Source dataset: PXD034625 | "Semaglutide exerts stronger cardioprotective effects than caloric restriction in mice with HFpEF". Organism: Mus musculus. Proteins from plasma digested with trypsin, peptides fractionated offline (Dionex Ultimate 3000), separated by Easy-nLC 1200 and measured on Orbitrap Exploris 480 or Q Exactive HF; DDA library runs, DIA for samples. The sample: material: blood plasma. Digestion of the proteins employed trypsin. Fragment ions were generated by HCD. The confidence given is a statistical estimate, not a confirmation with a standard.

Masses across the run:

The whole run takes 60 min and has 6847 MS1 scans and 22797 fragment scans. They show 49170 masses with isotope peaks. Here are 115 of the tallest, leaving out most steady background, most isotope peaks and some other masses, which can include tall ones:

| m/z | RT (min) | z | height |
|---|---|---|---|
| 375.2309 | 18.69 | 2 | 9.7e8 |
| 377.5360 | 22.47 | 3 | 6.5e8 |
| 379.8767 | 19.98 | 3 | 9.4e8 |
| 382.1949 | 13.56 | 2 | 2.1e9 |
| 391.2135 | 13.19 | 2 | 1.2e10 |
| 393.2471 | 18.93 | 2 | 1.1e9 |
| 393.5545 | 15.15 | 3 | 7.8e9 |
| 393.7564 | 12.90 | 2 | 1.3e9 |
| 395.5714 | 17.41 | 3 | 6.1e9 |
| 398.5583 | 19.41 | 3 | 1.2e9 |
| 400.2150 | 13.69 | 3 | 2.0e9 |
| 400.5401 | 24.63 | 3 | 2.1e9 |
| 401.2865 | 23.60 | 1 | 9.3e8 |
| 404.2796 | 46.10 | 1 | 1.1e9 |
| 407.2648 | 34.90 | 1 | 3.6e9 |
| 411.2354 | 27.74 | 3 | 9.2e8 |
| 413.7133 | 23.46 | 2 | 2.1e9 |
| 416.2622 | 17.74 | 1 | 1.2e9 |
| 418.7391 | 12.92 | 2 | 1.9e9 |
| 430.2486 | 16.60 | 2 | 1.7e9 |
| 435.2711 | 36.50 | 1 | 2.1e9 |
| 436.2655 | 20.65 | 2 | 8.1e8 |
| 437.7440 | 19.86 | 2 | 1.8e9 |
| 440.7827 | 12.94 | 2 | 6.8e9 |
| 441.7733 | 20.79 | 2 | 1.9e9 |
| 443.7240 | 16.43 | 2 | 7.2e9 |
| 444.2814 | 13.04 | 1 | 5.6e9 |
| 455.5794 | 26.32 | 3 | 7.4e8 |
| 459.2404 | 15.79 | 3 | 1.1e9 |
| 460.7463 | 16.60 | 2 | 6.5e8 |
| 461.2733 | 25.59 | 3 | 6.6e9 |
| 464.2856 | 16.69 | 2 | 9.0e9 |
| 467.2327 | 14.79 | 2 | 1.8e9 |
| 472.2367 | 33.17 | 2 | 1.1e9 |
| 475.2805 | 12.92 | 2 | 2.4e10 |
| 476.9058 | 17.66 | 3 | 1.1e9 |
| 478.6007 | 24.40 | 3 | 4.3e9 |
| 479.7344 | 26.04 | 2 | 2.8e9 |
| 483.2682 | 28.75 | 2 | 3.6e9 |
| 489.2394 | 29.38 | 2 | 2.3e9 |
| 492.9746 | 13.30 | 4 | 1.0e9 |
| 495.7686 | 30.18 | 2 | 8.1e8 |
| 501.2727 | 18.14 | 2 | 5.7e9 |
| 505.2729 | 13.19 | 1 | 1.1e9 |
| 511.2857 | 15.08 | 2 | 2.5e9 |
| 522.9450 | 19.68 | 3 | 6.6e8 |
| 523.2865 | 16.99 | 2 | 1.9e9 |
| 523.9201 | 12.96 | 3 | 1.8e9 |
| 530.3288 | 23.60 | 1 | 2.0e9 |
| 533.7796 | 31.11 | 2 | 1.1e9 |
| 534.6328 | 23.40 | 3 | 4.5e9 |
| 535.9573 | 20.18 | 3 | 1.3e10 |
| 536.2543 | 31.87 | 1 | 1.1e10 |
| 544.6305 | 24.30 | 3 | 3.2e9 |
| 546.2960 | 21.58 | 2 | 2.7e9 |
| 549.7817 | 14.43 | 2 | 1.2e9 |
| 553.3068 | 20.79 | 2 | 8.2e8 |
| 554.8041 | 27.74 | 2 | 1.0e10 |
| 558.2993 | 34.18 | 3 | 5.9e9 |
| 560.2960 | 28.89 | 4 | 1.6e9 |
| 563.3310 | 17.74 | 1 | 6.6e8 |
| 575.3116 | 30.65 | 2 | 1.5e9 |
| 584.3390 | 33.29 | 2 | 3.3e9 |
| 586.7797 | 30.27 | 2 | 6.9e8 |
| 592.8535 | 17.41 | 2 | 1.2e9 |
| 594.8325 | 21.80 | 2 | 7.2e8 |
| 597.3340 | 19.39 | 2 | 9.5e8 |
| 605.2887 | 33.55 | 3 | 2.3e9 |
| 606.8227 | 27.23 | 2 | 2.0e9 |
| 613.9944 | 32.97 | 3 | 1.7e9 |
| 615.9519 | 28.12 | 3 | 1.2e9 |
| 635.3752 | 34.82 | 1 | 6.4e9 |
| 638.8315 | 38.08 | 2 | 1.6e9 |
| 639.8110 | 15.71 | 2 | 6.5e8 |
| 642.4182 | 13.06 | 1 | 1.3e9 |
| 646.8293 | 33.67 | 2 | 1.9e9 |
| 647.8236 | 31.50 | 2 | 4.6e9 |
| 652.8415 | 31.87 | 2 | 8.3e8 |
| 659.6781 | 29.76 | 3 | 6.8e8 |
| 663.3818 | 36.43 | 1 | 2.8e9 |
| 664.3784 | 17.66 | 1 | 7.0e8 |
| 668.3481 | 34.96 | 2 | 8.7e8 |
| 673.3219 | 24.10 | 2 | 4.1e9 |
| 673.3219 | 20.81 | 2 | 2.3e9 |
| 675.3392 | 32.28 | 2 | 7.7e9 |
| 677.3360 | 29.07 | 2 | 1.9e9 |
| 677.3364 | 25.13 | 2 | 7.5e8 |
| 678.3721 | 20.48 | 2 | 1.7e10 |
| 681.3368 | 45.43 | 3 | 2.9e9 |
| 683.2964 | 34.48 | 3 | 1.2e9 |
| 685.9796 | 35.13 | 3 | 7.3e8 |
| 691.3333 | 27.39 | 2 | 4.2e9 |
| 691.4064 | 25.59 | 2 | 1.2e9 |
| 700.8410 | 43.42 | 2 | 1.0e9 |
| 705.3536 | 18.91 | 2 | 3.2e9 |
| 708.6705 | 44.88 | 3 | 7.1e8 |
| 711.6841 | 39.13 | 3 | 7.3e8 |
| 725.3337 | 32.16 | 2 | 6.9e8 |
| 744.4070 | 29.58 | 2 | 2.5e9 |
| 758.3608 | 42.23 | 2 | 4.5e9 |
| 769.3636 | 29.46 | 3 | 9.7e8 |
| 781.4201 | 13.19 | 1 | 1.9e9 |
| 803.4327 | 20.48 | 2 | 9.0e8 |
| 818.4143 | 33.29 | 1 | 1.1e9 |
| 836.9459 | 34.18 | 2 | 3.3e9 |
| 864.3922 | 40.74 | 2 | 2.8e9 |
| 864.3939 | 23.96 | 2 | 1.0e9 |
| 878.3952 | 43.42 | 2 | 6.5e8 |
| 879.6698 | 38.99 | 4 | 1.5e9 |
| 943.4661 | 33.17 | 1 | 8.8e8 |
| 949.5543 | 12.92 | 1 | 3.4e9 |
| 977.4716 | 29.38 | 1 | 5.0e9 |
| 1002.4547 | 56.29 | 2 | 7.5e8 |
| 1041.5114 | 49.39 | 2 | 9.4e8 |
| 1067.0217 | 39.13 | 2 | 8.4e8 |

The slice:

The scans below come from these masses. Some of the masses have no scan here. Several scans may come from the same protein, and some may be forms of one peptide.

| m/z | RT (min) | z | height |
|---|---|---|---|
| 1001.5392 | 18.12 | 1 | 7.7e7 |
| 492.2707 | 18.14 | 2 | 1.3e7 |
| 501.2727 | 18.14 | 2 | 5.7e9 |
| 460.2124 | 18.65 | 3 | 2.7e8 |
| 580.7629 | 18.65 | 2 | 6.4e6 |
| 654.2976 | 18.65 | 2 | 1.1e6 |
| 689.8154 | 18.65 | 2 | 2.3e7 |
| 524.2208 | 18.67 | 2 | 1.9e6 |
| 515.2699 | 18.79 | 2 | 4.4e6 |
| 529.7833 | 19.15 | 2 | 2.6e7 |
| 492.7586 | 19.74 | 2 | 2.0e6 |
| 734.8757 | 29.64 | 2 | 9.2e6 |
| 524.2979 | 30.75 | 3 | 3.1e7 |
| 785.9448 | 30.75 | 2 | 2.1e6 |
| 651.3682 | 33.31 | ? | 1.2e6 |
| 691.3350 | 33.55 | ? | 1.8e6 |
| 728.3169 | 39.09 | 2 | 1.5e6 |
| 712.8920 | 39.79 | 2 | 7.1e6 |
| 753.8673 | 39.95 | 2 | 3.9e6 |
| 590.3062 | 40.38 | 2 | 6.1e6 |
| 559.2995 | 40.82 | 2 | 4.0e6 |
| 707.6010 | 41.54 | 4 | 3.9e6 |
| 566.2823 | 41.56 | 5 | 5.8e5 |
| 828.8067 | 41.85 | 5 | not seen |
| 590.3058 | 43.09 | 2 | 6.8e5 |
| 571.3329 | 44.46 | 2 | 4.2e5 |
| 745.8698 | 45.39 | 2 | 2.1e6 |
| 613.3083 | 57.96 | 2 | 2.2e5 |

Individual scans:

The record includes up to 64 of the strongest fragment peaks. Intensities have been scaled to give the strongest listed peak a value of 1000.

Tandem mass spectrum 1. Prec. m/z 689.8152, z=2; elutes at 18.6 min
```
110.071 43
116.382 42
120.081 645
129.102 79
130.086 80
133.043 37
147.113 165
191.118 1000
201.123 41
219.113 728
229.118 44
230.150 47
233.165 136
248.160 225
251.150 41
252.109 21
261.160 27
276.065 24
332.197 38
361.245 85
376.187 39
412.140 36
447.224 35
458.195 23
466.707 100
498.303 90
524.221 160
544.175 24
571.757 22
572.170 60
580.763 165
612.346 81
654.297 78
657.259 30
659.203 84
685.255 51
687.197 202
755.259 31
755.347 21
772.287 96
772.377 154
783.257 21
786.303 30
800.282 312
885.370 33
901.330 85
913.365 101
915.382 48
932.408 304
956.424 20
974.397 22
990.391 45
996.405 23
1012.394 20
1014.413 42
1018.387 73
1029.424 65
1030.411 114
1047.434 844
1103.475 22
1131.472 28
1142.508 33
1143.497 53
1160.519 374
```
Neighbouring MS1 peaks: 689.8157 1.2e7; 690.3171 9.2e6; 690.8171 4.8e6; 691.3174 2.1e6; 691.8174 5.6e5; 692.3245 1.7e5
Fragment ions: [(147.11, "y1 +K"), (248.16, "y2 +T"), (361.25, "y3 +I"), (498.30, "y4 +H"), (612.35, "y5 +N"), (772.38, "y6 +C(+57.02)"), (932.41, "y7 +C(+57.02)"), (466.71, "y7++"), (1047.43, "y8 +D"), (524.22, "y8++"), (1160.52, "y9 +I"), (580.76, "y9++"), (654.30, "y10++ +F"), (219.11, "b2 +AF"), (332.20, "b3 +I"), (447.22, "b4 +D"), (1018.39, "b8"), (1131.47, "b9 +I"), (129.10, "y1-H2O"), (130.09, "y1-NH3"), (230.15, "y2-H2O"), (755.35, "y6-NH3"), (915.38, "y7-NH3"), (458.20, "y7-NH3++"), (1029.42, "y8-H2O"), (1030.41, "y8-NH3"), (1142.51, "y9-H2O"), (1143.50, "y9-NH3"), (571.76, "y9-H2O++"), (191.12, "a2"), (990.39, "a8"), (1103.48, "a9"), (201.12, "ID-CO internal"), (229.12, "ID internal"), (233.17, "FI-CO internal"), (251.15, "HI internal"), (252.11, "NH internal"), (261.16, "FI internal"), (276.07, "DC(+57.02) internal"), (376.19, "FID internal"), (412.14, "C(+57.02)NH internal"), (572.17, "C(+57.02)C(+57.02)NH internal"), (110.07, "imm. H"), (120.08, "imm. F"), (133.04, "imm. C(cam)")]
Proposed sequence: AFIDC(+57.02)C(+57.02)NHITK
Reliability: secure, 99%

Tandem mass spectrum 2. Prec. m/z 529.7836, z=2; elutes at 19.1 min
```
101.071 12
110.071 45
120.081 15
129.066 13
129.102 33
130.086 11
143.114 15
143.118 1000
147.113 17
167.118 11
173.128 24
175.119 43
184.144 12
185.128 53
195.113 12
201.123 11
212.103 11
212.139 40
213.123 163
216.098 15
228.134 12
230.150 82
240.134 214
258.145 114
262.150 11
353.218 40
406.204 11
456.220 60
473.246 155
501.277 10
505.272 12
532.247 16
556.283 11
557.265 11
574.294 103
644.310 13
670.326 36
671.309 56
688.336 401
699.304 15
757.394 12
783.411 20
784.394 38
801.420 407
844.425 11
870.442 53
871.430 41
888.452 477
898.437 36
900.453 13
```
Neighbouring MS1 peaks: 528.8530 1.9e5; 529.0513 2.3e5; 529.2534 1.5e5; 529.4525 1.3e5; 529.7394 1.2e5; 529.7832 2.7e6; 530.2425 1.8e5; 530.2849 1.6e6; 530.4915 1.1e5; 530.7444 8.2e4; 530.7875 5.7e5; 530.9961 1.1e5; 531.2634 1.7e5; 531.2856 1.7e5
Fragment ions: [(175.12, "y1 +R"), (262.15, "y2 +S"), (473.25, "y4 +PN"), (574.29, "y5 +T"), (688.34, "y6 +N"), (801.42, "y7 +I"), (888.45, "y8 +S"), (258.15, "b2 +(+57.02)-LS"), (456.22, "y4-NH3"), (556.28, "y5-H2O"), (557.27, "y5-NH3"), (670.33, "y6-H2O"), (671.31, "y6-NH3"), (783.41, "y7-H2O"), (784.39, "y7-NH3"), (870.44, "y8-H2O"), (871.43, "y8-NH3"), (240.13, "b2-H2O"), (353.22, "b3-H2O"), (143.12, "a1"), (230.15, "a2"), (173.13, "SI-CO internal"), (201.12, "SI internal"), (212.10, "PN internal"), (216.10, "NT internal"), (228.13, "IN internal")]
Proposed sequence: (+57.02)-LSINTPNSR
Reliability: favoured, 80%
Other contenders: anything else, outside chance, 20%

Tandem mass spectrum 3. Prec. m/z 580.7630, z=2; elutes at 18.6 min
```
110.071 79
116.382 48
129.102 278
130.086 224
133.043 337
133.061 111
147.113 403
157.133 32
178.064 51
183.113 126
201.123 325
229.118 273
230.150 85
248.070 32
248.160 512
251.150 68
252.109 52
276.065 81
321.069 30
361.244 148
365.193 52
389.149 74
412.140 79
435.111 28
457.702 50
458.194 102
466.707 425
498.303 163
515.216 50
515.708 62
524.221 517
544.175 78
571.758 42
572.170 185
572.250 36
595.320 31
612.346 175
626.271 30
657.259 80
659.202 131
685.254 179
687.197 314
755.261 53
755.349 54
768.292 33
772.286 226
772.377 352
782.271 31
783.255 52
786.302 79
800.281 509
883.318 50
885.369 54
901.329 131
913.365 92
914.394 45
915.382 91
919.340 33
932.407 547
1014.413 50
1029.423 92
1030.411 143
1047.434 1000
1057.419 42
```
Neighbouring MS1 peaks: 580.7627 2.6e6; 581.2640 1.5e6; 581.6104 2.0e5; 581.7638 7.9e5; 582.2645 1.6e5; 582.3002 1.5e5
Relative to scan 1, the neutral mass is about 218.10 Da lighter. The two peak together, so the shorter may have broken off the longer in the ion source. The peaks in common include that scan's y3, y4, y5, y6, y7, y7++, y8 and y8++. Shifted by that mass: that scan's b4 to 229.12 (b2 here), b8 to 800.28 (b6 here), b9 to 913.37 (b7 here).
Fragment ions: [(147.11, "y1 +K"), (248.16, "y2 +T"), (361.24, "y3 +I"), (498.30, "y4 +H"), (612.35, "y5 +N"), (772.38, "y6 +C(+57.02)"), (932.41, "y7 +C(+57.02)"), (466.71, "y7++"), (1047.43, "y8 +D"), (524.22, "y8++"), (229.12, "b2 +ID"), (389.15, "b3 +C(+57.02)"), (800.28, "b6 +C(+57.02)NH"), (913.37, "b7 +I"), (1014.41, "b8 +T"), (129.10, "y1-H2O"), (130.09, "y1-NH3"), (230.15, "y2-H2O"), (595.32, "y5-NH3"), (755.35, "y6-NH3"), (914.39, "y7-H2O"), (915.38, "y7-NH3"), (457.70, "y7-H2O++"), (458.19, "y7-NH3++"), (1029.42, "y8-H2O"), (1030.41, "y8-NH3"), (515.22, "y8-H2O++"), (515.71, "y8-NH3++"), (782.27, "b6-H2O"), (783.26, "b6-NH3"), (201.12, "a2"), (772.29, "a6"), (885.37, "a7"), (571.76, "p-H2O++"), (572.25, "p-NH3++"), (248.07, "DC(+57.02)-CO internal"), (251.15, "HI internal"), (252.11, "NH internal"), (276.07, "DC(+57.02) internal"), (321.07, "C(+57.02)C(+57.02) internal"), (365.19, "NHI internal"), (412.14, "C(+57.02)NH internal"), (435.11, "C(+57.02)C(+57.02)N internal"), (572.17, "C(+57.02)C(+57.02)NH internal"), (110.07, "imm. H"), (133.04, "imm. C(cam)")]
Proposed sequence: IDC(+57.02)C(+57.02)NHITK
Reliability: secure, 99%

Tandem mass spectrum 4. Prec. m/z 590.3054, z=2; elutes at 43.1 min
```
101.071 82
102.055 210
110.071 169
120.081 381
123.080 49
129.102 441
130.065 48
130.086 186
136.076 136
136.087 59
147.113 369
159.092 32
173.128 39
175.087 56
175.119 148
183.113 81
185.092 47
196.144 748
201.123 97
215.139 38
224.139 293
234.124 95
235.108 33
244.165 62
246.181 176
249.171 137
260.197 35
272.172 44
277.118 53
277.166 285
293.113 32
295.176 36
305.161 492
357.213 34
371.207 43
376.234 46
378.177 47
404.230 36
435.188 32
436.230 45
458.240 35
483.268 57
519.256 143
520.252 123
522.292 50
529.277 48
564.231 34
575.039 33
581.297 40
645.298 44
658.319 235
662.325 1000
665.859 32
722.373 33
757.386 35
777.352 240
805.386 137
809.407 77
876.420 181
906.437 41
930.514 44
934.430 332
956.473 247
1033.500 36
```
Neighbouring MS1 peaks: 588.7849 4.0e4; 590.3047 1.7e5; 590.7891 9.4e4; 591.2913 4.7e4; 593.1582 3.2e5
Fragment ions: none
Proposed sequence: not identified

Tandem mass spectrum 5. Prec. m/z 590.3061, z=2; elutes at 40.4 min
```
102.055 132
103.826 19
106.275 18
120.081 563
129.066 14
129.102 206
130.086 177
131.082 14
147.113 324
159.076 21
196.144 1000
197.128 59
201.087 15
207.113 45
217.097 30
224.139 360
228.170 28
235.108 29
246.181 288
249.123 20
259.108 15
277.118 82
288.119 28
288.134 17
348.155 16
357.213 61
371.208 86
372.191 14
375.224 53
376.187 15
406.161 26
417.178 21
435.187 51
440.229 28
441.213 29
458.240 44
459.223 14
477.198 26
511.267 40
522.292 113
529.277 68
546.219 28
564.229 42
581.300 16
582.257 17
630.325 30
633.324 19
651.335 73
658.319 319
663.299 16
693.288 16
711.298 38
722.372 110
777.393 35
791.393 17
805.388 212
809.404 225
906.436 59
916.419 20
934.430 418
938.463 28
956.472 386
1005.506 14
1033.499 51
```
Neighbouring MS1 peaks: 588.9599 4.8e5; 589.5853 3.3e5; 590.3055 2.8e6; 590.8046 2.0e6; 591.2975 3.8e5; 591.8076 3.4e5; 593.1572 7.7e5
Fragment ions: none
Proposed sequence: no reliable match

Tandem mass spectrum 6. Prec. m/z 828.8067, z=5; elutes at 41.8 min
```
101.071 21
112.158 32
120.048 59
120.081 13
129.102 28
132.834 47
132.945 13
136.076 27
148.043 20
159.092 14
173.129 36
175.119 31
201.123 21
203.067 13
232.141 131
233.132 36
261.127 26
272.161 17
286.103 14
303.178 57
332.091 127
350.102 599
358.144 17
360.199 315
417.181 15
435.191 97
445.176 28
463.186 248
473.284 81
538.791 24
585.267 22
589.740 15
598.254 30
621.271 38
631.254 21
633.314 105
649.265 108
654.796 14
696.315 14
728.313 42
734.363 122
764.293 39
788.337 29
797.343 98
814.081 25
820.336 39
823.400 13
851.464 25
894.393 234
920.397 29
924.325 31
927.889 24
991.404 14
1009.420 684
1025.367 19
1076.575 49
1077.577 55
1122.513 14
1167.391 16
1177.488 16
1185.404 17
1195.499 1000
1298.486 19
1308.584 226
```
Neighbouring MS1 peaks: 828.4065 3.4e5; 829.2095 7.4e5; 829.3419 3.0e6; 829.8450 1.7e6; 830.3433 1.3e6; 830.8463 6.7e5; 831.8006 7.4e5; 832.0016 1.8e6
Fragment ions: [(175.12, "y1 +R"), (920.40, "y8"), (927.89, "y17++"), (201.12, "b2 +TV"), (272.16, "b3 +A"), (851.46, "b8"), (303.18, "b6-H2O++"), (173.13, "a2"), (101.07, "imm. Q")]
Proposed sequence: TVAIHTLDPEKLGQGGVQKVDVPAADLSDQVPDTDSETR and a calcium ion in place of two protons (+37.947 Da), position not fixed by the fragments
Reliability: uncertain, 40%
Other contenders: anything else, uncertain, 60%

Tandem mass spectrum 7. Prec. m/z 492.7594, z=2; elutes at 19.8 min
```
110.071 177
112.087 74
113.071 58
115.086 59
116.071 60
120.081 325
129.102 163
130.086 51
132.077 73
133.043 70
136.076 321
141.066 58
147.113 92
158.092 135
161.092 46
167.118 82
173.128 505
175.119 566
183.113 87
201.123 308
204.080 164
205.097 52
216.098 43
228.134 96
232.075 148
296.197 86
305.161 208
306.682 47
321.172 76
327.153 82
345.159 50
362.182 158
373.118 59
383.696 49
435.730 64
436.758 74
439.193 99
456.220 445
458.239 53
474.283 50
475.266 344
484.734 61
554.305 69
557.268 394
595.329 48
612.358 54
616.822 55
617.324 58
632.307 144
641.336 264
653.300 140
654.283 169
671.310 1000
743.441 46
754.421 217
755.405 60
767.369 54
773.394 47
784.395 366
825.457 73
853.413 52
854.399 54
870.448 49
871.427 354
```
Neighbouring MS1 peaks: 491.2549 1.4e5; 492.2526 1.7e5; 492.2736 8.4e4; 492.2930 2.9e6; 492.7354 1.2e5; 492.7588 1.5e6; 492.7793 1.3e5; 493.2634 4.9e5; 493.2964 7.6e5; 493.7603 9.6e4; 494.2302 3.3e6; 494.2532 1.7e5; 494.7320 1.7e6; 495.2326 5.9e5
Fragment ions: [(175.12, "y1 +R"), (456.22, "y4 +PN(-17.03)S"), (557.27, "y5 +T"), (671.31, "y6 +N"), (784.40, "y7 +I"), (871.43, "y8 +S"), (201.12, "b2 +LS"), (158.09, "y1-NH3"), (439.19, "y4-NH3"), (653.30, "y6-H2O"), (654.28, "y6-NH3"), (327.15, "y6-H2O++"), (767.37, "y7-NH3"), (383.70, "y7-H2O++"), (853.41, "y8-H2O"), (854.40, "y8-NH3"), (183.11, "b2-H2O"), (296.20, "b3-H2O"), (173.13, "a2"), (216.10, "NT internal"), (228.13, "IN internal"), (112.09, "imm. R-NH3")]
Proposed sequence: LSINTPN(-17.03)SR
Reliability: favoured, 70%
Other contenders: anything else, outside chance, 30%

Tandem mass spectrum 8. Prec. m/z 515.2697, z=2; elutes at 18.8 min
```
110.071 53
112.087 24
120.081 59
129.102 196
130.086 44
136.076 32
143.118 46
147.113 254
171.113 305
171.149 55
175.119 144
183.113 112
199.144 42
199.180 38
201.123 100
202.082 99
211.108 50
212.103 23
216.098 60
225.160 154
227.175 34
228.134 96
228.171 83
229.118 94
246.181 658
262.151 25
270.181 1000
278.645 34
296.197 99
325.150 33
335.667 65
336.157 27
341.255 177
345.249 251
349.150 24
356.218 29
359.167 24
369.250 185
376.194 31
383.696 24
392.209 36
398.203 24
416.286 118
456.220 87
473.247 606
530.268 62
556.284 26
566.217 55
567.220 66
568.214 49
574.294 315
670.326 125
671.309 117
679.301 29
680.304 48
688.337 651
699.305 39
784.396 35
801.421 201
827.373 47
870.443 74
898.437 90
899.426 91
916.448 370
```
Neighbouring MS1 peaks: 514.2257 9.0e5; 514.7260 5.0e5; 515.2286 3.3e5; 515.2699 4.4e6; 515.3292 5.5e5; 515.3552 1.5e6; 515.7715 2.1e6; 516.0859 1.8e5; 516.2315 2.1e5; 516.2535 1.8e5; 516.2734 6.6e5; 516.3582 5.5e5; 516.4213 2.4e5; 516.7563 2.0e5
Fragment ions: [(175.12, "y1 +R"), (262.15, "y2 +S"), (376.19, "y3 +N"), (473.25, "y4 +P"), (574.29, "y5 +T"), (688.34, "y6 +N"), (801.42, "y7 +I"), (916.45, "y8 +S(+27.99)"), (229.12, "b2 +LS(+27.99)"), (359.17, "y3-NH3"), (456.22, "y4-NH3"), (556.28, "y5-H2O"), (278.65, "y5-H2O++"), (670.33, "y6-H2O"), (671.31, "y6-NH3"), (335.67, "y6-H2O++"), (336.16, "y6-NH3++"), (784.40, "y7-NH3"), (392.21, "y7-H2O++"), (898.44, "y8-H2O"), (899.43, "y8-NH3"), (211.11, "b2-H2O"), (201.12, "a2"), (202.08, "NS internal"), (212.10, "PN internal"), (216.10, "NT internal"), (228.13, "IN internal"), (112.09, "imm. R-NH3")]
Proposed sequence: LS(+27.99)INTPNSR
Reliability: probable, 85%
Other contenders: anything else, outside chance, 15%

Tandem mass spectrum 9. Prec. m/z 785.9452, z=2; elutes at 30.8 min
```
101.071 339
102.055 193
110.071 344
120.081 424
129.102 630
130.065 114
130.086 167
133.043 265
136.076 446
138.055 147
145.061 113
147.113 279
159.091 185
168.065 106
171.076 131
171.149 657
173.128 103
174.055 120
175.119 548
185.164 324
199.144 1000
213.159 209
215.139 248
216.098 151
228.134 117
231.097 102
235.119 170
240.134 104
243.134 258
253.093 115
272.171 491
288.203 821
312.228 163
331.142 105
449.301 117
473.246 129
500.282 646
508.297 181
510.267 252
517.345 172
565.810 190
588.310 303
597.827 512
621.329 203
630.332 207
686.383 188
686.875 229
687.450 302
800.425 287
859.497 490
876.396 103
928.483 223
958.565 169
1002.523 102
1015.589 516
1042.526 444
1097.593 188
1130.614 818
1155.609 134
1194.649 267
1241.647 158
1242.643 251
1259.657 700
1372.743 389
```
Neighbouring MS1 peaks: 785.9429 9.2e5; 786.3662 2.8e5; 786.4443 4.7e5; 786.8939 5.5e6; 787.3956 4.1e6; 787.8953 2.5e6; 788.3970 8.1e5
Fragment ions: [(147.11, "y1 +K"), (517.35, "y4 +LTR"), (687.45, "y6 +AV"), (859.50, "y8 +GD"), (958.57, "y9 +V"), (1015.59, "y10 +G"), (508.30, "y10++"), (1130.61, "y11 +D"), (565.81, "y11++"), (1259.66, "y12 +E"), (630.33, "y12++"), (1372.74, "y13 +I"), (686.88, "y13++"), (199.14, "b2 +VV"), (312.23, "b3 +I"), (129.10, "y1-H2O"), (130.09, "y1-NH3"), (1241.65, "y12-H2O"), (621.33, "y12-H2O++"), (171.15, "a2"), (102.06, "imm. E")]
Proposed sequence: VVIEDGVGDAVLTRK
Reliability: secure, 99%
Probable second peptide in the scan: LGC(+57.02)SLNQNSVPDIR/2 at m/z 786.90, with y1 175.12, y2 288.20, b3 331.14, y4 500.28, y6 686.38, y7 800.43, y8 928.48, y9 1042.53, y10 1155.61, y11 1242.64

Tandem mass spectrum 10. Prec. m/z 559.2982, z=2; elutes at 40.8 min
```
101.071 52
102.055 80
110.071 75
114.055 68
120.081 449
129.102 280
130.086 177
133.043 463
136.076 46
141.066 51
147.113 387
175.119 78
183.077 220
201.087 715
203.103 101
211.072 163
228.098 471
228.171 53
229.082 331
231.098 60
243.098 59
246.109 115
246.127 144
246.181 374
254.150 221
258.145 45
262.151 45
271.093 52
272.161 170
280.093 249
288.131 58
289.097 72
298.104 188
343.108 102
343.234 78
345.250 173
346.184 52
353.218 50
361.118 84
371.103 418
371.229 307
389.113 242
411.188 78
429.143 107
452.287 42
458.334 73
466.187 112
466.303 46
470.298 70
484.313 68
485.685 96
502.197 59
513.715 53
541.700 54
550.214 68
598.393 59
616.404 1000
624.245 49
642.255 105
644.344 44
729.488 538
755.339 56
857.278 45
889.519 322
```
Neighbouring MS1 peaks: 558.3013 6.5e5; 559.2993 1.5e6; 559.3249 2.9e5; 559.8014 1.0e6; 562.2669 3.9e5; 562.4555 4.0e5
Fragment ions: [(147.11, "y1 +K"), (246.18, "y2 +V"), (345.25, "y3 +V"), (458.33, "y4 +L"), (616.40, "y6 +GT"), (729.49, "y7 +I"), (889.52, "y8 +C(+57.02)"), (229.08, "b2 +(+26.02)-DS"), (389.11, "b3 +C(+57.02)"), (502.20, "b4 +I"), (129.10, "y1-H2O"), (130.09, "y1-NH3"), (228.17, "y2-H2O"), (598.39, "y6-H2O"), (211.07, "b2-H2O"), (371.10, "b3-H2O"), (642.26, "b6-H2O"), (755.34, "b7-H2O"), (114.06, "a1"), (201.09, "a2"), (361.12, "a3"), (254.15, "IGT-H2O internal"), (272.16, "IGT internal"), (371.23, "GTLV internal"), (133.04, "imm. C(cam)")]
Proposed sequence: (+26.02)-DSC(+57.02)IGTLVVK
Reliability: probable, 85%
Other contenders: anything else, outside chance, 15%

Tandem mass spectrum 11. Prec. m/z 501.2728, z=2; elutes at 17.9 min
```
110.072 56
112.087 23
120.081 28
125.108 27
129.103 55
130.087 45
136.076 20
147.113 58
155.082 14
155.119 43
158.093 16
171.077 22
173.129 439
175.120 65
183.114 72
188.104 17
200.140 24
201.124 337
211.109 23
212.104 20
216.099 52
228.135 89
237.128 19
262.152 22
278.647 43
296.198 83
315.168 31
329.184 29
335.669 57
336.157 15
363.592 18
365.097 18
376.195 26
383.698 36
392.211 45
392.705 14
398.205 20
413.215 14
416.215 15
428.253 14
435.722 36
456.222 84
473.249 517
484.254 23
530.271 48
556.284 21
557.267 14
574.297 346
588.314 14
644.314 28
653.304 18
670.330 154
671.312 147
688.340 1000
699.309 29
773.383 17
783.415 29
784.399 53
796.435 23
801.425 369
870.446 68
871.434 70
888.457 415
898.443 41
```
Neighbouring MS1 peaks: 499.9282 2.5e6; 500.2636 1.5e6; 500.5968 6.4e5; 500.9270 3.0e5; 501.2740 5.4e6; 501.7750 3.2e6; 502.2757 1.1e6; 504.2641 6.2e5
Against scan 8, this peptide measures about 27.99 Da lighter. The peaks in common include scan 8's y1, y2, y3, y4, y5, y6 and y7. Shifted by that mass: scan 8's b2 to 201.12, y8 to 888.46.
Fragment ions: [(175.12, "y1 +R"), (262.15, "y2 +S"), (376.20, "y3 +N"), (473.25, "y4 +P"), (237.13, "y4++"), (574.30, "y5 +T"), (688.34, "y6 +N"), (801.43, "y7 +I"), (888.46, "y8 +S"), (201.12, "b2 +LS"), (428.25, "b4 +IN"), (158.09, "y1-NH3"), (456.22, "y4-NH3"), (556.28, "y5-H2O"), (557.27, "y5-NH3"), (278.65, "y5-H2O++"), (670.33, "y6-H2O"), (671.31, "y6-NH3"), (335.67, "y6-H2O++"), (336.16, "y6-NH3++"), (783.42, "y7-H2O"), (784.40, "y7-NH3"), (392.21, "y7-H2O++"), (392.71, "y7-NH3++"), (870.45, "y8-H2O"), (871.43, "y8-NH3"), (435.72, "y8-H2O++"), (183.11, "b2-H2O"), (296.20, "b3-H2O"), (173.13, "a2"), (188.10, "NT-CO internal"), (200.14, "IN-CO internal"), (212.10, "PN internal"), (216.10, "NT internal"), (228.14, "IN internal"), (315.17, "SIN internal"), (329.18, "INT internal"), (416.22, "SINT internal"), (112.09, "imm. R-NH3")]
Proposed sequence: LSINTPNSR
Reliability: secure, 99%

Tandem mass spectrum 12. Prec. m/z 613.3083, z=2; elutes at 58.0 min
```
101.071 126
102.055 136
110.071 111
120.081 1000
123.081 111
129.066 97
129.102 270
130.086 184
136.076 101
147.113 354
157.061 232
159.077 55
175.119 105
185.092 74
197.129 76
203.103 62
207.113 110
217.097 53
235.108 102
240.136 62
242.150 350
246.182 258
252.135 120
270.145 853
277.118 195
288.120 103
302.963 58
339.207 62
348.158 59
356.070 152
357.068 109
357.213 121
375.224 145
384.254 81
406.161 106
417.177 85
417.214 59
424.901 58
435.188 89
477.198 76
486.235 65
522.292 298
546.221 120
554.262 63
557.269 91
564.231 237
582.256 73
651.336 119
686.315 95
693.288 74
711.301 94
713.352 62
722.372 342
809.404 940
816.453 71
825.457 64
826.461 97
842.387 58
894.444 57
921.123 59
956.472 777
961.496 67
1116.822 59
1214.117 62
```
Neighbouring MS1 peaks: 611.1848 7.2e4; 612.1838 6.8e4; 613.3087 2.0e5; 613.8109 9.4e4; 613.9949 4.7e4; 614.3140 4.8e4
Fragment ions: [(147.11, "y1 +K"), (246.18, "y2 +V"), (375.22, "y3 +E"), (522.29, "y4 +F"), (651.34, "y5 +E"), (722.37, "y6 +A"), (809.40, "y7 +S"), (956.47, "y8 +F"), (157.06, "b1 +(+27.99)-Q"), (270.15, "b2 +I"), (417.21, "b3 +F"), (129.10, "y1-H2O"), (130.09, "y1-NH3"), (357.21, "y3-H2O"), (252.14, "b2-H2O"), (486.24, "b4-H2O"), (557.27, "b5-H2O"), (686.32, "b6-H2O"), (129.07, "a1"), (242.15, "a2"), (159.08, "SA internal"), (207.11, "FS-CO internal"), (217.10, "FS-H2O internal"), (235.11, "FS internal"), (277.12, "EF internal"), (288.12, "SAE internal"), (348.16, "AEF internal"), (406.16, "EFE internal"), (435.19, "FSAE internal"), (477.20, "AEFE internal"), (101.07, "imm. Q"), (102.06, "imm. E"), (120.08, "imm. F")]
Proposed sequence: (+27.99)-QIFSAEFEVK
Reliability: probable, 90%

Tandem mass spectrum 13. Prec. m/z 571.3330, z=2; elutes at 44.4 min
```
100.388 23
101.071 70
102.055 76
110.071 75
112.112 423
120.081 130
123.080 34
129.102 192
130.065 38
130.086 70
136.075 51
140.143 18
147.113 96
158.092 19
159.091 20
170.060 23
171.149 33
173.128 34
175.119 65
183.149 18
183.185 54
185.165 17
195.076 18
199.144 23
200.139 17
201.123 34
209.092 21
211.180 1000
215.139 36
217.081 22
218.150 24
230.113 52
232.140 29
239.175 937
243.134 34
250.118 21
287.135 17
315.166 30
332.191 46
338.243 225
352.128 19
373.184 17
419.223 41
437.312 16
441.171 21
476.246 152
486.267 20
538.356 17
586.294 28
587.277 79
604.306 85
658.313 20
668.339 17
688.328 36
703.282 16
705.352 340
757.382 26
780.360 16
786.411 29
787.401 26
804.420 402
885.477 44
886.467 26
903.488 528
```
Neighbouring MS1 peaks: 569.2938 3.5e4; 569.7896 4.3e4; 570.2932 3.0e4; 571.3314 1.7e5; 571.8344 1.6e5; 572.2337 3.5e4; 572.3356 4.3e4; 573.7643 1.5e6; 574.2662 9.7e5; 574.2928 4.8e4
Fragment ions: [(147.11, "y1 +K"), (218.15, "y2 +A"), (332.19, "y3 +N"), (419.22, "y4 +S"), (476.25, "y5 +G"), (604.31, "y6 +Q"), (705.35, "y7 +T"), (804.42, "y8 +V"), (903.49, "y9 +V"), (239.18, "b2 +(+26.02)-VL"), (338.24, "b3 +V"), (437.31, "b4 +V"), (538.36, "b5 +T"), (129.10, "y1-H2O"), (130.09, "y1-NH3"), (200.14, "y2-H2O"), (201.12, "y2-NH3"), (315.17, "y3-NH3"), (230.11, "y5-NH3++"), (586.29, "y6-H2O"), (587.28, "y6-NH3"), (688.33, "y7-NH3"), (786.41, "y8-H2O"), (885.48, "y9-H2O"), (886.47, "y9-NH3"), (211.18, "a2"), (171.15, "VV-CO internal"), (199.14, "VV internal"), (287.14, "TQG internal"), (101.07, "imm. Q")]
Proposed sequence: (+26.02)-VLVVTQGSNAK
Reliability: favoured, 80%
Other contenders: anything else, outside chance, 20%

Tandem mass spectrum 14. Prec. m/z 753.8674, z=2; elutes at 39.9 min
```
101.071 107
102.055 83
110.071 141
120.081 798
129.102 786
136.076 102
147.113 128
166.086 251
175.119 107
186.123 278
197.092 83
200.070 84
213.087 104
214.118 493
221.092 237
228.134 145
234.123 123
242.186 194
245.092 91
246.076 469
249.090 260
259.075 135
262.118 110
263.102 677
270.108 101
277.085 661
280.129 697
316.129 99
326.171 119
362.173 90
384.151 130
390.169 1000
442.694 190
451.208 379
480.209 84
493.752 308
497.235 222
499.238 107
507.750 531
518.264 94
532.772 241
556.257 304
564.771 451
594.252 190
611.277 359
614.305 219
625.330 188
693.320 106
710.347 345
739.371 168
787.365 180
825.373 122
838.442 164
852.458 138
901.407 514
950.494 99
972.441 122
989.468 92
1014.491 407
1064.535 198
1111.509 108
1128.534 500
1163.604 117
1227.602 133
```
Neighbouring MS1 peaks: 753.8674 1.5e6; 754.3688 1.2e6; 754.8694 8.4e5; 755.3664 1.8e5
Fragment ions: [(166.09, "y1 +F"), (280.13, "y2 +N"), (989.47, "y9"), (277.09, "b2 +M(+15.99)E"), (390.17, "b3 +L"), (518.26, "b4 +K"), (787.37, "b7 +PGD"), (901.41, "b8 +N"), (451.21, "b8++"), (1014.49, "b9 +L"), (507.75, "b9++"), (1128.53, "b10 +N"), (564.77, "b10++"), (1227.60, "b11 +V"), (614.31, "b11++"), (262.12, "y2-H2O"), (263.10, "y2-NH3"), (972.44, "y9-NH3"), (213.09, "b2-CH4SO"), (259.08, "b2-H2O"), (326.17, "b3-CH4SO"), (442.69, "b8-NH3++"), (950.49, "b9-CH4SO"), (499.24, "b9-NH3++"), (1064.54, "b10-CH4SO"), (1111.51, "b10-NH3"), (556.26, "b10-NH3++"), (1163.60, "b11-CH4SO"), (249.09, "a2"), (362.17, "a3"), (186.12, "NV-CO internal"), (214.12, "NV internal"), (228.13, "NL internal"), (242.19, "LK internal"), (270.11, "PGD internal"), (384.15, "PGDN internal"), (497.24, "PGDNL internal"), (611.28, "PGDNLN internal"), (102.06, "imm. E"), (120.08, "imm. F")]
Proposed sequence: M(+15.99)ELKPGDNLNVNF
Reliability: secure, 99%

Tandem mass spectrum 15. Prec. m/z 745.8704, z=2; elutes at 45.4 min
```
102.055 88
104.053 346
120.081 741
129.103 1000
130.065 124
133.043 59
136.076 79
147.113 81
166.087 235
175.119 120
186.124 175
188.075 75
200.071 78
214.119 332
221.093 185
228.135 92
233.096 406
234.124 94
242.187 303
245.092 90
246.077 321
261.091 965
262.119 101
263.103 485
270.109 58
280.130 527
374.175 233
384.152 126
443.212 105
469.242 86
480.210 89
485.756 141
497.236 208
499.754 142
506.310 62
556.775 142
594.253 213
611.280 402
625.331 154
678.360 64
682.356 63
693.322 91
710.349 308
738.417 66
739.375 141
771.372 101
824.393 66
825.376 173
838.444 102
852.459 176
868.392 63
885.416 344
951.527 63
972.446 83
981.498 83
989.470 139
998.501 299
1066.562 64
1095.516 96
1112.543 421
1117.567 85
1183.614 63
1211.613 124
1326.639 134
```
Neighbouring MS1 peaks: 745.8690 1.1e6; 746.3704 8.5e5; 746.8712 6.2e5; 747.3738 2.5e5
Relative to scan 14, this peptide measures about 15.99 Da lighter. The peaks in common include scan 14's y1, y2 and y9. Moved by the same mass, divided by the ion's charge: scan 14's b2 to 261.09, b3 to 374.18, b7 to 771.37, b8 to 885.42, b8++ to 443.21.
Fragment ions: [(166.09, "y1 +F"), (280.13, "y2 +N"), (989.47, "y9"), (1117.57, "y10 +K"), (261.09, "b2 +ME"), (374.18, "b3 +L"), (771.37, "b7"), (885.42, "b8 +N"), (443.21, "b8++"), (998.50, "b9 +L"), (499.75, "b9++"), (1112.54, "b10 +N"), (556.78, "b10++"), (1211.61, "b11 +V"), (262.12, "y2-H2O"), (263.10, "y2-NH3"), (972.45, "y9-NH3"), (868.39, "b8-NH3"), (1095.52, "b10-NH3"), (233.10, "a2"), (1183.61, "a11"), (186.12, "NV-CO internal"), (214.12, "NV internal"), (228.14, "NL internal"), (242.19, "LK internal"), (270.11, "PGD internal"), (384.15, "PGDN internal"), (497.24, "PGDNL internal"), (611.28, "PGDNLN internal"), (102.06, "imm. E"), (104.05, "imm. M"), (120.08, "imm. F")]
Proposed sequence: MELKPGDNLNVNF
Reliability: secure, 99%

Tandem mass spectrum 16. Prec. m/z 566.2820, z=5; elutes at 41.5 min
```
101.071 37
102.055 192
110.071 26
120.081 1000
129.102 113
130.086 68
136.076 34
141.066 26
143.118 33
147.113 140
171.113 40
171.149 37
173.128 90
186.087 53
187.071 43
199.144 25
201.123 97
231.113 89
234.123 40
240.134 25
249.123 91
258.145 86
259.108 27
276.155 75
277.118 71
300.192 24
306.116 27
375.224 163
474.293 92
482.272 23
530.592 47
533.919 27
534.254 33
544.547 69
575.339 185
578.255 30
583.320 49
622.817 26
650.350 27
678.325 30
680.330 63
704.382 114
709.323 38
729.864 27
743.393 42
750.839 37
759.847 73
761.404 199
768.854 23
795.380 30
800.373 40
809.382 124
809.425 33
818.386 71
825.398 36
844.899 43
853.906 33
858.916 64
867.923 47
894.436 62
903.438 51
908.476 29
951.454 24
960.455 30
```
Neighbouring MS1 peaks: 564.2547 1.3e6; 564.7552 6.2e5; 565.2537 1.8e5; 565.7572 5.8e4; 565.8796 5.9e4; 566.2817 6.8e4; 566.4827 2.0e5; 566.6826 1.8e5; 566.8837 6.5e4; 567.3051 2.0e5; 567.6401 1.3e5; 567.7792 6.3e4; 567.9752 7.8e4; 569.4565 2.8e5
Fragment ions: [(147.11, "y1 +K"), (276.16, "y2 +E"), (375.22, "y3 +V"), (474.29, "y4 +V"), (575.34, "y5 +T"), (704.38, "y6 +E"), (761.40, "y7 +G"), (908.48, "y8 +F"), (277.12, "b2 +EF"), (768.85, "b13++"), (818.39, "b14++ +V"), (867.92, "b15++ +V"), (903.44, "b16++ +A"), (960.46, "b17++ +N"), (894.44, "b24+++"), (129.10, "y1-H2O"), (130.09, "y1-NH3"), (258.15, "y2-H2O"), (743.39, "y7-H2O"), (259.11, "b2-H2O"), (578.26, "b10-H2O++"), (709.32, "b12-H2O++"), (759.85, "b13-H2O++"), (809.38, "b14-H2O++"), (858.92, "b15-H2O++"), (951.45, "b17-H2O++"), (102.06, "a1"), (249.12, "a2"), (143.12, "VA-CO internal"), (171.11, "VA internal"), (171.15, "VV-CO internal"), (173.13, "VT-CO internal"), (186.09, "AN internal"), (187.07, "EG internal"), (199.14, "VV internal"), (201.12, "VT internal"), (300.19, "VTV internal"), (110.07, "imm. H"), (120.08, "imm. F"), (136.08, "imm. Y")]
Proposed sequence: EFN(+0.98)SDKEGHKYVTVVANFGETVVEK
Reliability: favoured, 80%
Other contenders: anything else, outside chance, 20%

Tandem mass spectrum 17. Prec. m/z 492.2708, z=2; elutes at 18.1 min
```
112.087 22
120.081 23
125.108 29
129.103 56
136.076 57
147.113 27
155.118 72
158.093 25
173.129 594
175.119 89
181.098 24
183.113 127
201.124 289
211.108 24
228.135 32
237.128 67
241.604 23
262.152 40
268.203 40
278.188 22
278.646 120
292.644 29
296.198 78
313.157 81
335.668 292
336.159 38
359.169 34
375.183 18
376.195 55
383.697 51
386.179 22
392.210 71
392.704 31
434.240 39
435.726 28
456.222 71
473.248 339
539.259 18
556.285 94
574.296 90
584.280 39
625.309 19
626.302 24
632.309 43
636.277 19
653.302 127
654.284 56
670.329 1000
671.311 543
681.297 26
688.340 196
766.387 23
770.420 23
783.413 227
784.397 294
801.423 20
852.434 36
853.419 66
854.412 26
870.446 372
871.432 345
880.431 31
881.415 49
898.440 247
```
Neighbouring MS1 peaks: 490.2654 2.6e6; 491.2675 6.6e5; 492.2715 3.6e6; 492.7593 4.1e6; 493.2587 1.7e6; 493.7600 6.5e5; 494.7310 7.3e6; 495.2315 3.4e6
Compared with scan 11, the neutral mass is about 18.00 Da lighter. Recurring here: that scan's b2, y1, y2, y3, y4 and y4++. Shifted by that mass: that scan's y5 to 556.29, y6 to 670.33, y7 to 783.41, y8 to 870.45.
Fragment ions: [(175.12, "y1 +R"), (262.15, "y2 +S"), (376.20, "y3 +N"), (473.25, "y4 +P"), (237.13, "y4++"), (556.29, "y5 +T(-18.01)"), (278.65, "y5++"), (670.33, "y6 +N"), (335.67, "y6++"), (783.41, "y7 +I"), (392.21, "y7++"), (870.45, "y8 +S"), (435.73, "y8++"), (201.12, "b2 +LS"), (158.09, "y1-NH3"), (359.17, "y3-NH3"), (456.22, "y4-NH3"), (539.26, "y5-NH3"), (653.30, "y6-NH3"), (766.39, "y7-NH3"), (383.70, "y7-NH3++"), (852.43, "y8-H2O"), (853.42, "y8-NH3"), (183.11, "b2-H2O"), (296.20, "b3-H2O"), (173.13, "a2"), (181.10, "T(-18.01)P internal"), (228.14, "IN internal"), (112.09, "imm. R-NH3")]
Proposed sequence: LSINT(-18.01)PNSR
Reliability: probable, 90%

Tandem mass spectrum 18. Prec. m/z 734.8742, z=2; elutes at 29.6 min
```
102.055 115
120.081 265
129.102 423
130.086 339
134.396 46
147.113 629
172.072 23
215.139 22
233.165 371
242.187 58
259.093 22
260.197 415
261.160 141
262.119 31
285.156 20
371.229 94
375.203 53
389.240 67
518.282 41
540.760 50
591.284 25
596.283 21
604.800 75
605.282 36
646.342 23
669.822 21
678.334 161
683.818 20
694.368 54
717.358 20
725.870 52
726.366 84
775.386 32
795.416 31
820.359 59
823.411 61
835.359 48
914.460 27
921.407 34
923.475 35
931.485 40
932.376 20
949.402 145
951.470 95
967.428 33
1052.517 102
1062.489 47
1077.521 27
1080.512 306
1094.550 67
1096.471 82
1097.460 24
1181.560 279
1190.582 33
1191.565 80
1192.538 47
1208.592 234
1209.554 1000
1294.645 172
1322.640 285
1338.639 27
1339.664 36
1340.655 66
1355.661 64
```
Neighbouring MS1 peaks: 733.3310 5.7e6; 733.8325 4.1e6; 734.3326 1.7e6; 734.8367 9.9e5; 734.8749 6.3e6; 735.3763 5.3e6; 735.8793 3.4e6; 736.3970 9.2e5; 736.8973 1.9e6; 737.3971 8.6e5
Fragment ions: [(147.11, "y1 +K"), (260.20, "y2 +L"), (389.24, "y3 +E"), (518.28, "y4 +E"), (646.34, "y5 +Q"), (775.39, "y6 +E"), (931.49, "y7 +R"), (1094.55, "y8 +Y"), (1208.59, "y9 +N"), (604.80, "y9++"), (1355.66, "y10 +F"), (678.33, "y10++"), (261.16, "b2 +LF"), (375.20, "b3 +N"), (694.37, "b5 +YR"), (823.41, "b6 +E"), (951.47, "b7 +Q"), (1080.51, "b8 +E"), (540.76, "b8++"), (1209.55, "b9 +E"), (605.28, "b9++"), (1322.64, "b10 +L"), (129.10, "y1-H2O"), (130.09, "y1-NH3"), (242.19, "y2-H2O"), (371.23, "y3-H2O"), (914.46, "y7-NH3"), (1077.52, "y8-NH3"), (1190.58, "y9-H2O"), (1338.64, "y10-NH3"), (669.82, "y10-NH3++"), (1192.54, "b9-NH3"), (233.17, "a2"), (795.42, "a6"), (923.48, "a7"), (1052.52, "a8"), (1181.56, "a9"), (1294.65, "a10"), (725.87, "p-H2O++"), (726.37, "p-NH3++"), (259.09, "EE internal"), (262.12, "FN internal"), (102.06, "imm. E"), (120.08, "imm. F")]
Proposed sequence: LFNYREQEELK
Reliability: secure, 99%

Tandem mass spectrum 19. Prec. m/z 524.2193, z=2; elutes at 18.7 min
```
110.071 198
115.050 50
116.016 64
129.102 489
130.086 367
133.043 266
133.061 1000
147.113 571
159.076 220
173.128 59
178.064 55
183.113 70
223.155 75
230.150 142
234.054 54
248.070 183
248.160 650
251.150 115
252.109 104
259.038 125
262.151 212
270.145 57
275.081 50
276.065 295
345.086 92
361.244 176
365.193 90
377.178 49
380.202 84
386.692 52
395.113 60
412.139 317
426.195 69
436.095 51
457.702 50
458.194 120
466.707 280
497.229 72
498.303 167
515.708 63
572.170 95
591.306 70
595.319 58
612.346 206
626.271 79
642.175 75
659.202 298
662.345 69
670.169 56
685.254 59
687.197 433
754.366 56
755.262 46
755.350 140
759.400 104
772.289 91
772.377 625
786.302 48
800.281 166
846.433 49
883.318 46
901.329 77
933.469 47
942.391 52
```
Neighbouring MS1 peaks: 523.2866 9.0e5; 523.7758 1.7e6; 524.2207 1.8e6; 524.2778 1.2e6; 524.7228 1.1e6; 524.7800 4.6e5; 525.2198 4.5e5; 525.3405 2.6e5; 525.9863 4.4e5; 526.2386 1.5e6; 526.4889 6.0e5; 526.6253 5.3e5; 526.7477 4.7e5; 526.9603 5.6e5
Compared with scan 3, this peptide measures about 113.09 Da lighter. The two peak together, so the shorter may have broken off the longer in the ion source. Recurring here: that scan's y1, y2, y3, y4, y5, y6 and y7++. Shifted by that mass: scan 3's b3 to 276.07 (b2 here), b6 to 687.20 (b5 here), b7 to 800.28 (b6 here), b8 to 901.33 (b7 here).
Fragment ions: [(147.11, "y1 +K"), (248.16, "y2 +T"), (361.24, "y3 +I"), (498.30, "y4 +H"), (612.35, "y5 +N"), (772.38, "y6 +C(+57.02)"), (386.69, "y6++"), (466.71, "y7++ +C(+57.02)"), (276.07, "b2 +DC(+57.02)"), (436.10, "b3 +C(+57.02)"), (687.20, "b5 +NH"), (800.28, "b6 +I"), (901.33, "b7 +T"), (129.10, "y1-H2O"), (130.09, "y1-NH3"), (230.15, "y2-H2O"), (595.32, "y5-NH3"), (754.37, "y6-H2O"), (755.35, "y6-NH3"), (457.70, "y7-H2O++"), (458.19, "y7-NH3++"), (670.17, "b5-NH3"), (883.32, "b7-H2O"), (248.07, "a2"), (659.20, "a5"), (772.29, "a6"), (515.71, "p-NH3++"), (223.16, "HI-CO internal"), (251.15, "HI internal"), (252.11, "NH internal"), (275.08, "C(+57.02)N internal"), (365.19, "NHI internal"), (412.14, "C(+57.02)NH internal"), (572.17, "C(+57.02)C(+57.02)NH internal"), (110.07, "imm. H"), (133.04, "imm. C(cam)")]
Proposed sequence: DC(+57.02)C(+57.02)NHITK
Reliability: secure, 99%

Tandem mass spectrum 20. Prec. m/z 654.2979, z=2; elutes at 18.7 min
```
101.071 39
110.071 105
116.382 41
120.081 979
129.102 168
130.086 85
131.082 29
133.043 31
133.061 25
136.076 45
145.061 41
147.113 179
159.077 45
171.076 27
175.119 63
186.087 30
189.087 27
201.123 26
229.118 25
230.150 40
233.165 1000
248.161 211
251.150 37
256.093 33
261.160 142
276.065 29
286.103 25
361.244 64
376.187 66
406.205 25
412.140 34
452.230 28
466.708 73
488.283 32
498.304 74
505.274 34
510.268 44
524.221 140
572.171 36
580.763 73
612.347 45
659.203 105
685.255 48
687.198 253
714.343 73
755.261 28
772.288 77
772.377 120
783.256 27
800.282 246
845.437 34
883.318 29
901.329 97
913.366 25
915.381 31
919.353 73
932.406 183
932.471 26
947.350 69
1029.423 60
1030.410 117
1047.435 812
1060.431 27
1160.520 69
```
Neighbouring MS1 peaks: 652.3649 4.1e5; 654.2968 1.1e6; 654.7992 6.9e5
Against scan 1, this peptide measures about 71.03 Da lighter. The two peak together, so the shorter may have broken off the longer in the ion source. Shared peaks include scan 1's y5, y6, y7, y7++, y8, y8++, y9 and y9++. Moved by the same mass: that scan's b3 to 261.16 (b2 here), b4 to 376.19 (b3 here), b8 to 947.35 (b7 here), b9 to 1060.43 (b8 here).
Fragment ions: [(147.11, "y1 +K"), (248.16, "y2 +T"), (361.24, "y3 +I"), (498.30, "y4 +H"), (612.35, "y5 +N"), (772.38, "y6 +C(+57.02)"), (932.41, "y7 +C(+57.02)"), (466.71, "y7++"), (1047.44, "y8 +D"), (524.22, "y8++"), (1160.52, "y9 +I"), (580.76, "y9++"), (261.16, "b2 +FI"), (376.19, "b3 +D"), (947.35, "b7"), (1060.43, "b8 +I"), (129.10, "y1-H2O"), (130.09, "y1-NH3"), (230.15, "y2-H2O"), (915.38, "y7-NH3"), (1029.42, "y8-H2O"), (1030.41, "y8-NH3"), (233.17, "a2"), (919.35, "a7"), (201.12, "ID-CO internal"), (229.12, "ID internal"), (251.15, "HI internal"), (276.07, "DC(+57.02) internal"), (412.14, "C(+57.02)NH internal"), (572.17, "C(+57.02)C(+57.02)NH internal"), (110.07, "imm. H"), (120.08, "imm. F"), (133.04, "imm. C(cam)")]
Proposed sequence: FIDC(+57.02)C(+57.02)NHITK
Reliability: secure, 99%

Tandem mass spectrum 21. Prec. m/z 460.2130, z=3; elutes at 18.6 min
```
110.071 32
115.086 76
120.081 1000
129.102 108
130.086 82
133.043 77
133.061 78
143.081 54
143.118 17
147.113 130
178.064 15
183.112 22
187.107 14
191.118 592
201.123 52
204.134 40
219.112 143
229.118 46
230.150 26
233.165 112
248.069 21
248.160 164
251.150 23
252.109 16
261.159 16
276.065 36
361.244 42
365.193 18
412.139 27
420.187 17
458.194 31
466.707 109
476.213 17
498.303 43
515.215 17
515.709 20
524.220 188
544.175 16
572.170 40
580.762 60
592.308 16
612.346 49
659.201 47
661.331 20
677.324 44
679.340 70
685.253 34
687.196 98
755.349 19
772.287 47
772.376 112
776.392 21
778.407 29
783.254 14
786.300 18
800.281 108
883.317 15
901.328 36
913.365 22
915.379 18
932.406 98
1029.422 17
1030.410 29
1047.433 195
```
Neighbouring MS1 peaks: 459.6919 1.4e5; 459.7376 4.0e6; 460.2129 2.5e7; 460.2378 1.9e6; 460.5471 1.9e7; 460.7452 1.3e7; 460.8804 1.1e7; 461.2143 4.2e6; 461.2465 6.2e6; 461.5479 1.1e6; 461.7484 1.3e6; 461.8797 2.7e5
Same neutral mass as scan 1, in a different charge state and at about the same time. Shared peaks include that scan's y4, y5, y6, y7, y7++, y8, y8++ and y9++.
Fragment ions: [(147.11, "y1 +K"), (248.16, "y2 +T"), (361.24, "y3 +I"), (498.30, "y4 +H"), (612.35, "y5 +N"), (772.38, "y6 +C(+57.02)"), (932.41, "y7 +C(+57.02)"), (466.71, "y7++"), (1047.43, "y8 +D"), (524.22, "y8++"), (580.76, "y9++ +I"), (219.11, "b2 +AF"), (129.10, "y1-H2O"), (130.09, "y1-NH3"), (230.15, "y2-H2O"), (755.35, "y6-NH3"), (915.38, "y7-NH3"), (458.19, "y7-NH3++"), (1029.42, "y8-H2O"), (1030.41, "y8-NH3"), (515.22, "y8-H2O++"), (515.71, "y8-NH3++"), (191.12, "a2"), (201.12, "ID-CO internal"), (229.12, "ID internal"), (233.17, "FI-CO internal"), (248.07, "DC(+57.02)-CO internal"), (251.15, "HI internal"), (252.11, "NH internal"), (261.16, "FI internal"), (276.07, "DC(+57.02) internal"), (365.19, "NHI internal"), (412.14, "C(+57.02)NH internal"), (572.17, "C(+57.02)C(+57.02)NH internal"), (110.07, "imm. H"), (120.08, "imm. F"), (133.04, "imm. C(cam)")]
Proposed sequence: AFIDC(+57.02)C(+57.02)NHITK
Reliability: secure, 99%

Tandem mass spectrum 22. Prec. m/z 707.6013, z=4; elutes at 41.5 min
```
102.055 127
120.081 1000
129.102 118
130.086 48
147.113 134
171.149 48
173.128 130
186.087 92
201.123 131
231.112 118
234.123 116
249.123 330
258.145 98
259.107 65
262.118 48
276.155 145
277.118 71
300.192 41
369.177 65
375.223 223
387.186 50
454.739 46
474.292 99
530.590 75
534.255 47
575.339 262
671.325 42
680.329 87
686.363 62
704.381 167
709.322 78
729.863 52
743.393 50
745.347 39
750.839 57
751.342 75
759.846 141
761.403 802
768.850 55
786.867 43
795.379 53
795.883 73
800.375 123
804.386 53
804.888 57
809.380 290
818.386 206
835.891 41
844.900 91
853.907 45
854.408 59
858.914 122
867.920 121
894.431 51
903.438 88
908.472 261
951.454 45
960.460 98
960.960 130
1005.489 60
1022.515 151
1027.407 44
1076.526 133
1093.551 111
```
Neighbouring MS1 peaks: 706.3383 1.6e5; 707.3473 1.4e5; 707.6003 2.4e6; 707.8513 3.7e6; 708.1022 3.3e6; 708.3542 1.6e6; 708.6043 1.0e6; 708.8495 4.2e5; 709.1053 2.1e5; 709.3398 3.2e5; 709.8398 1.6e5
Fragment ions: [(147.11, "y1 +K"), (276.16, "y2 +E"), (375.22, "y3 +V"), (474.29, "y4 +V"), (575.34, "y5 +T"), (704.38, "y6 +E"), (761.40, "y7 +G"), (908.47, "y8 +F"), (454.74, "y8++"), (1022.52, "y9 +N"), (1093.55, "y10 +A"), (277.12, "b2 +EF"), (768.85, "b13++"), (818.39, "b14++ +V"), (867.92, "b15++ +V"), (903.44, "b16++ +A"), (960.46, "b17++ +N"), (894.43, "b24+++"), (129.10, "y1-H2O"), (130.09, "y1-NH3"), (258.15, "y2-H2O"), (743.39, "y7-H2O"), (1005.49, "y9-NH3"), (1076.53, "y10-NH3"), (259.11, "b2-H2O"), (1027.41, "b9-H2O"), (709.32, "b12-H2O++"), (759.85, "b13-H2O++"), (809.38, "b14-H2O++"), (858.91, "b15-H2O++"), (951.45, "b17-H2O++"), (102.06, "a1"), (249.12, "a2"), (173.13, "VT-CO internal"), (186.09, "AN internal"), (201.12, "VT internal"), (234.12, "NF-CO internal"), (262.12, "NF internal"), (300.19, "VTV internal"), (387.19, "GETV internal"), (120.08, "imm. F"), (960.96, "b17++ isotope")]
Proposed sequence: EFN(+0.98)SDKEGHKYVTVVANFGETVVEK
Reliability: favoured, 80%
Other contenders: anything else, outside chance, 20%

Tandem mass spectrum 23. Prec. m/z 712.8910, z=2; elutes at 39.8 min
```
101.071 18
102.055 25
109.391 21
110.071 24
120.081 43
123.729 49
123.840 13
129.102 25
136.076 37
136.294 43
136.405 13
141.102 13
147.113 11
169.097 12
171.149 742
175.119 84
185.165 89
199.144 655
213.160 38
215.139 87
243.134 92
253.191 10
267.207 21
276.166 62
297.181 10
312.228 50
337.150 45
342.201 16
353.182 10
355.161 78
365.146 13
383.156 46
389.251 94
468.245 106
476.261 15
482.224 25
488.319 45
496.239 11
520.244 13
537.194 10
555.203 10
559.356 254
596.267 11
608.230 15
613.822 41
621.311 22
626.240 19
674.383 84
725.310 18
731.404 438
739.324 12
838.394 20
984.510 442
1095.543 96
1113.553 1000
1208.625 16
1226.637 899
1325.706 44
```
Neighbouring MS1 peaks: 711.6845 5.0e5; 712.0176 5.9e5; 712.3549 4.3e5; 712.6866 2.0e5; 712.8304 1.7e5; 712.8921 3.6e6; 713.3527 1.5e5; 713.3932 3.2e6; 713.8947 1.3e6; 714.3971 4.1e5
Against scan 9, the neutral mass is about 146.11 Da lighter. The peaks in common include that scan's b2 and b3. Moved by the same mass, divided by the ion's charge: that scan's y11 to 984.51 (y10 here), y12 to 1113.55 (y11 here), y13 to 1226.64 (y12 here), y13++ to 613.82 (y12++ here).
Fragment ions: [(175.12, "y1 +R"), (276.17, "y2 +T"), (389.25, "y3 +L"), (488.32, "y4 +V"), (559.36, "y5 +A"), (674.38, "y6 +D"), (731.40, "y7 +G"), (984.51, "y10 +D(-18.01)GV"), (1113.55, "y11 +E"), (1226.64, "y12 +I"), (613.82, "y12++"), (1325.71, "y13 +V"), (199.14, "b2 +VV"), (312.23, "b3 +I"), (1095.54, "y11-H2O"), (1208.63, "y12-H2O"), (171.15, "a2"), (185.17, "VI-CO internal"), (213.16, "VI internal"), (215.14, "LT internal"), (243.13, "IE internal"), (342.20, "VIE internal"), (383.16, "ED(-18.01)GV internal"), (102.06, "imm. E")]
Proposed sequence: VVIED(-18.01)GVGDAVLTR
Reliability: probable, 85%
Other contenders: anything else, outside chance, 15%

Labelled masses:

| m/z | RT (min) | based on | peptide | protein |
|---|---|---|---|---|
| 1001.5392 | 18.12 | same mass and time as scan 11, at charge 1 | LSINTPNSR | C3 |
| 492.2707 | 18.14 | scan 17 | LSINT(-18.01)PNSR | C3 |
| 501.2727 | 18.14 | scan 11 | LSINTPNSR | C3 |
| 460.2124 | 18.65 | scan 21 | AFIDC(+57.02)C(+57.02)NHITK | C3 |
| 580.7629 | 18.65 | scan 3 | IDC(+57.02)C(+57.02)NHITK | C3 |
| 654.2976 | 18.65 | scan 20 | FIDC(+57.02)C(+57.02)NHITK | C3 |
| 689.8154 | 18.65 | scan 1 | AFIDC(+57.02)C(+57.02)NHITK | C3 |
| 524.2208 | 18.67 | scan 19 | DC(+57.02)C(+57.02)NHITK | C3 |
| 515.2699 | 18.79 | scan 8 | LS(+27.99)INTPNSR | C3 |
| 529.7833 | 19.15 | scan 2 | (+57.02)-LSINTPNSR (uncertain) | C3, if the peptide is right |
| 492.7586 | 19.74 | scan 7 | LSINTPN(-17.03)SR (uncertain) | C3, if the peptide is right |
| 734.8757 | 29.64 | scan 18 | LFNYREQEELK | C3 |
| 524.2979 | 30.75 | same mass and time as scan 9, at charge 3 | VVIEDGVGDAVLTRK | C3 |
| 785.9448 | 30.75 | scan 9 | VVIEDGVGDAVLTRK | C3 |
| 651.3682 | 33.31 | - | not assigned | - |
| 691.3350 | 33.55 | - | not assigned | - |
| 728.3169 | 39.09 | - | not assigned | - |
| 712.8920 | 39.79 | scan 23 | VVIED(-18.01)GVGDAVLTR | C3 |
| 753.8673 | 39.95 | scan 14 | M(+15.99)ELKPGDNLNVNF | C3 |
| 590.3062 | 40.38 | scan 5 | not assigned | - |
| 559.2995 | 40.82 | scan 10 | (+26.02)-DSC(+57.02)IGTLVVK | C3 |
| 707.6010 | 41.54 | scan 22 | EFN(+0.98)SDKEGHKYVTVVANFGETVVEK (uncertain) | C3, if the peptide is right |
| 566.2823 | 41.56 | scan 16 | EFN(+0.98)SDKEGHKYVTVVANFGETVVEK (uncertain) | C3, if the peptide is right |
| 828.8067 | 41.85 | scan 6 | TVAIHTLDPEKLGQGGVQKVDVPAADLSDQVPDTDSETR, carrying a calcium ion in place of two protons (+37.947 Da) at an undetermined site (only a guess) | C3, if the peptide is right |
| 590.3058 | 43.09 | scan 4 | not assigned | - |
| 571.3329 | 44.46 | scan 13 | (+26.02)-VLVVTQGSNAK (uncertain) | C3, if the peptide is right |
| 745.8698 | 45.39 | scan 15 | MELKPGDNLNVNF | C3 |
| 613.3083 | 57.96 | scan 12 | (+27.99)-QIFSAEFEVK | C3 |

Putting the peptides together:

- Scans 1, 3, 8, 9, 10, 11, 12, 14, 15, 17, 18, 19, 20, 21 and 23: 11 peptides of Complement C3 (C3, P01027). These scans cover residues 217-226, 292-306, 409-417, 463-475, 557-566, 723-733 and 851-861 of its 1663 residues. Scans 2, 6, 7, 13, 16 and 22 may belong here too.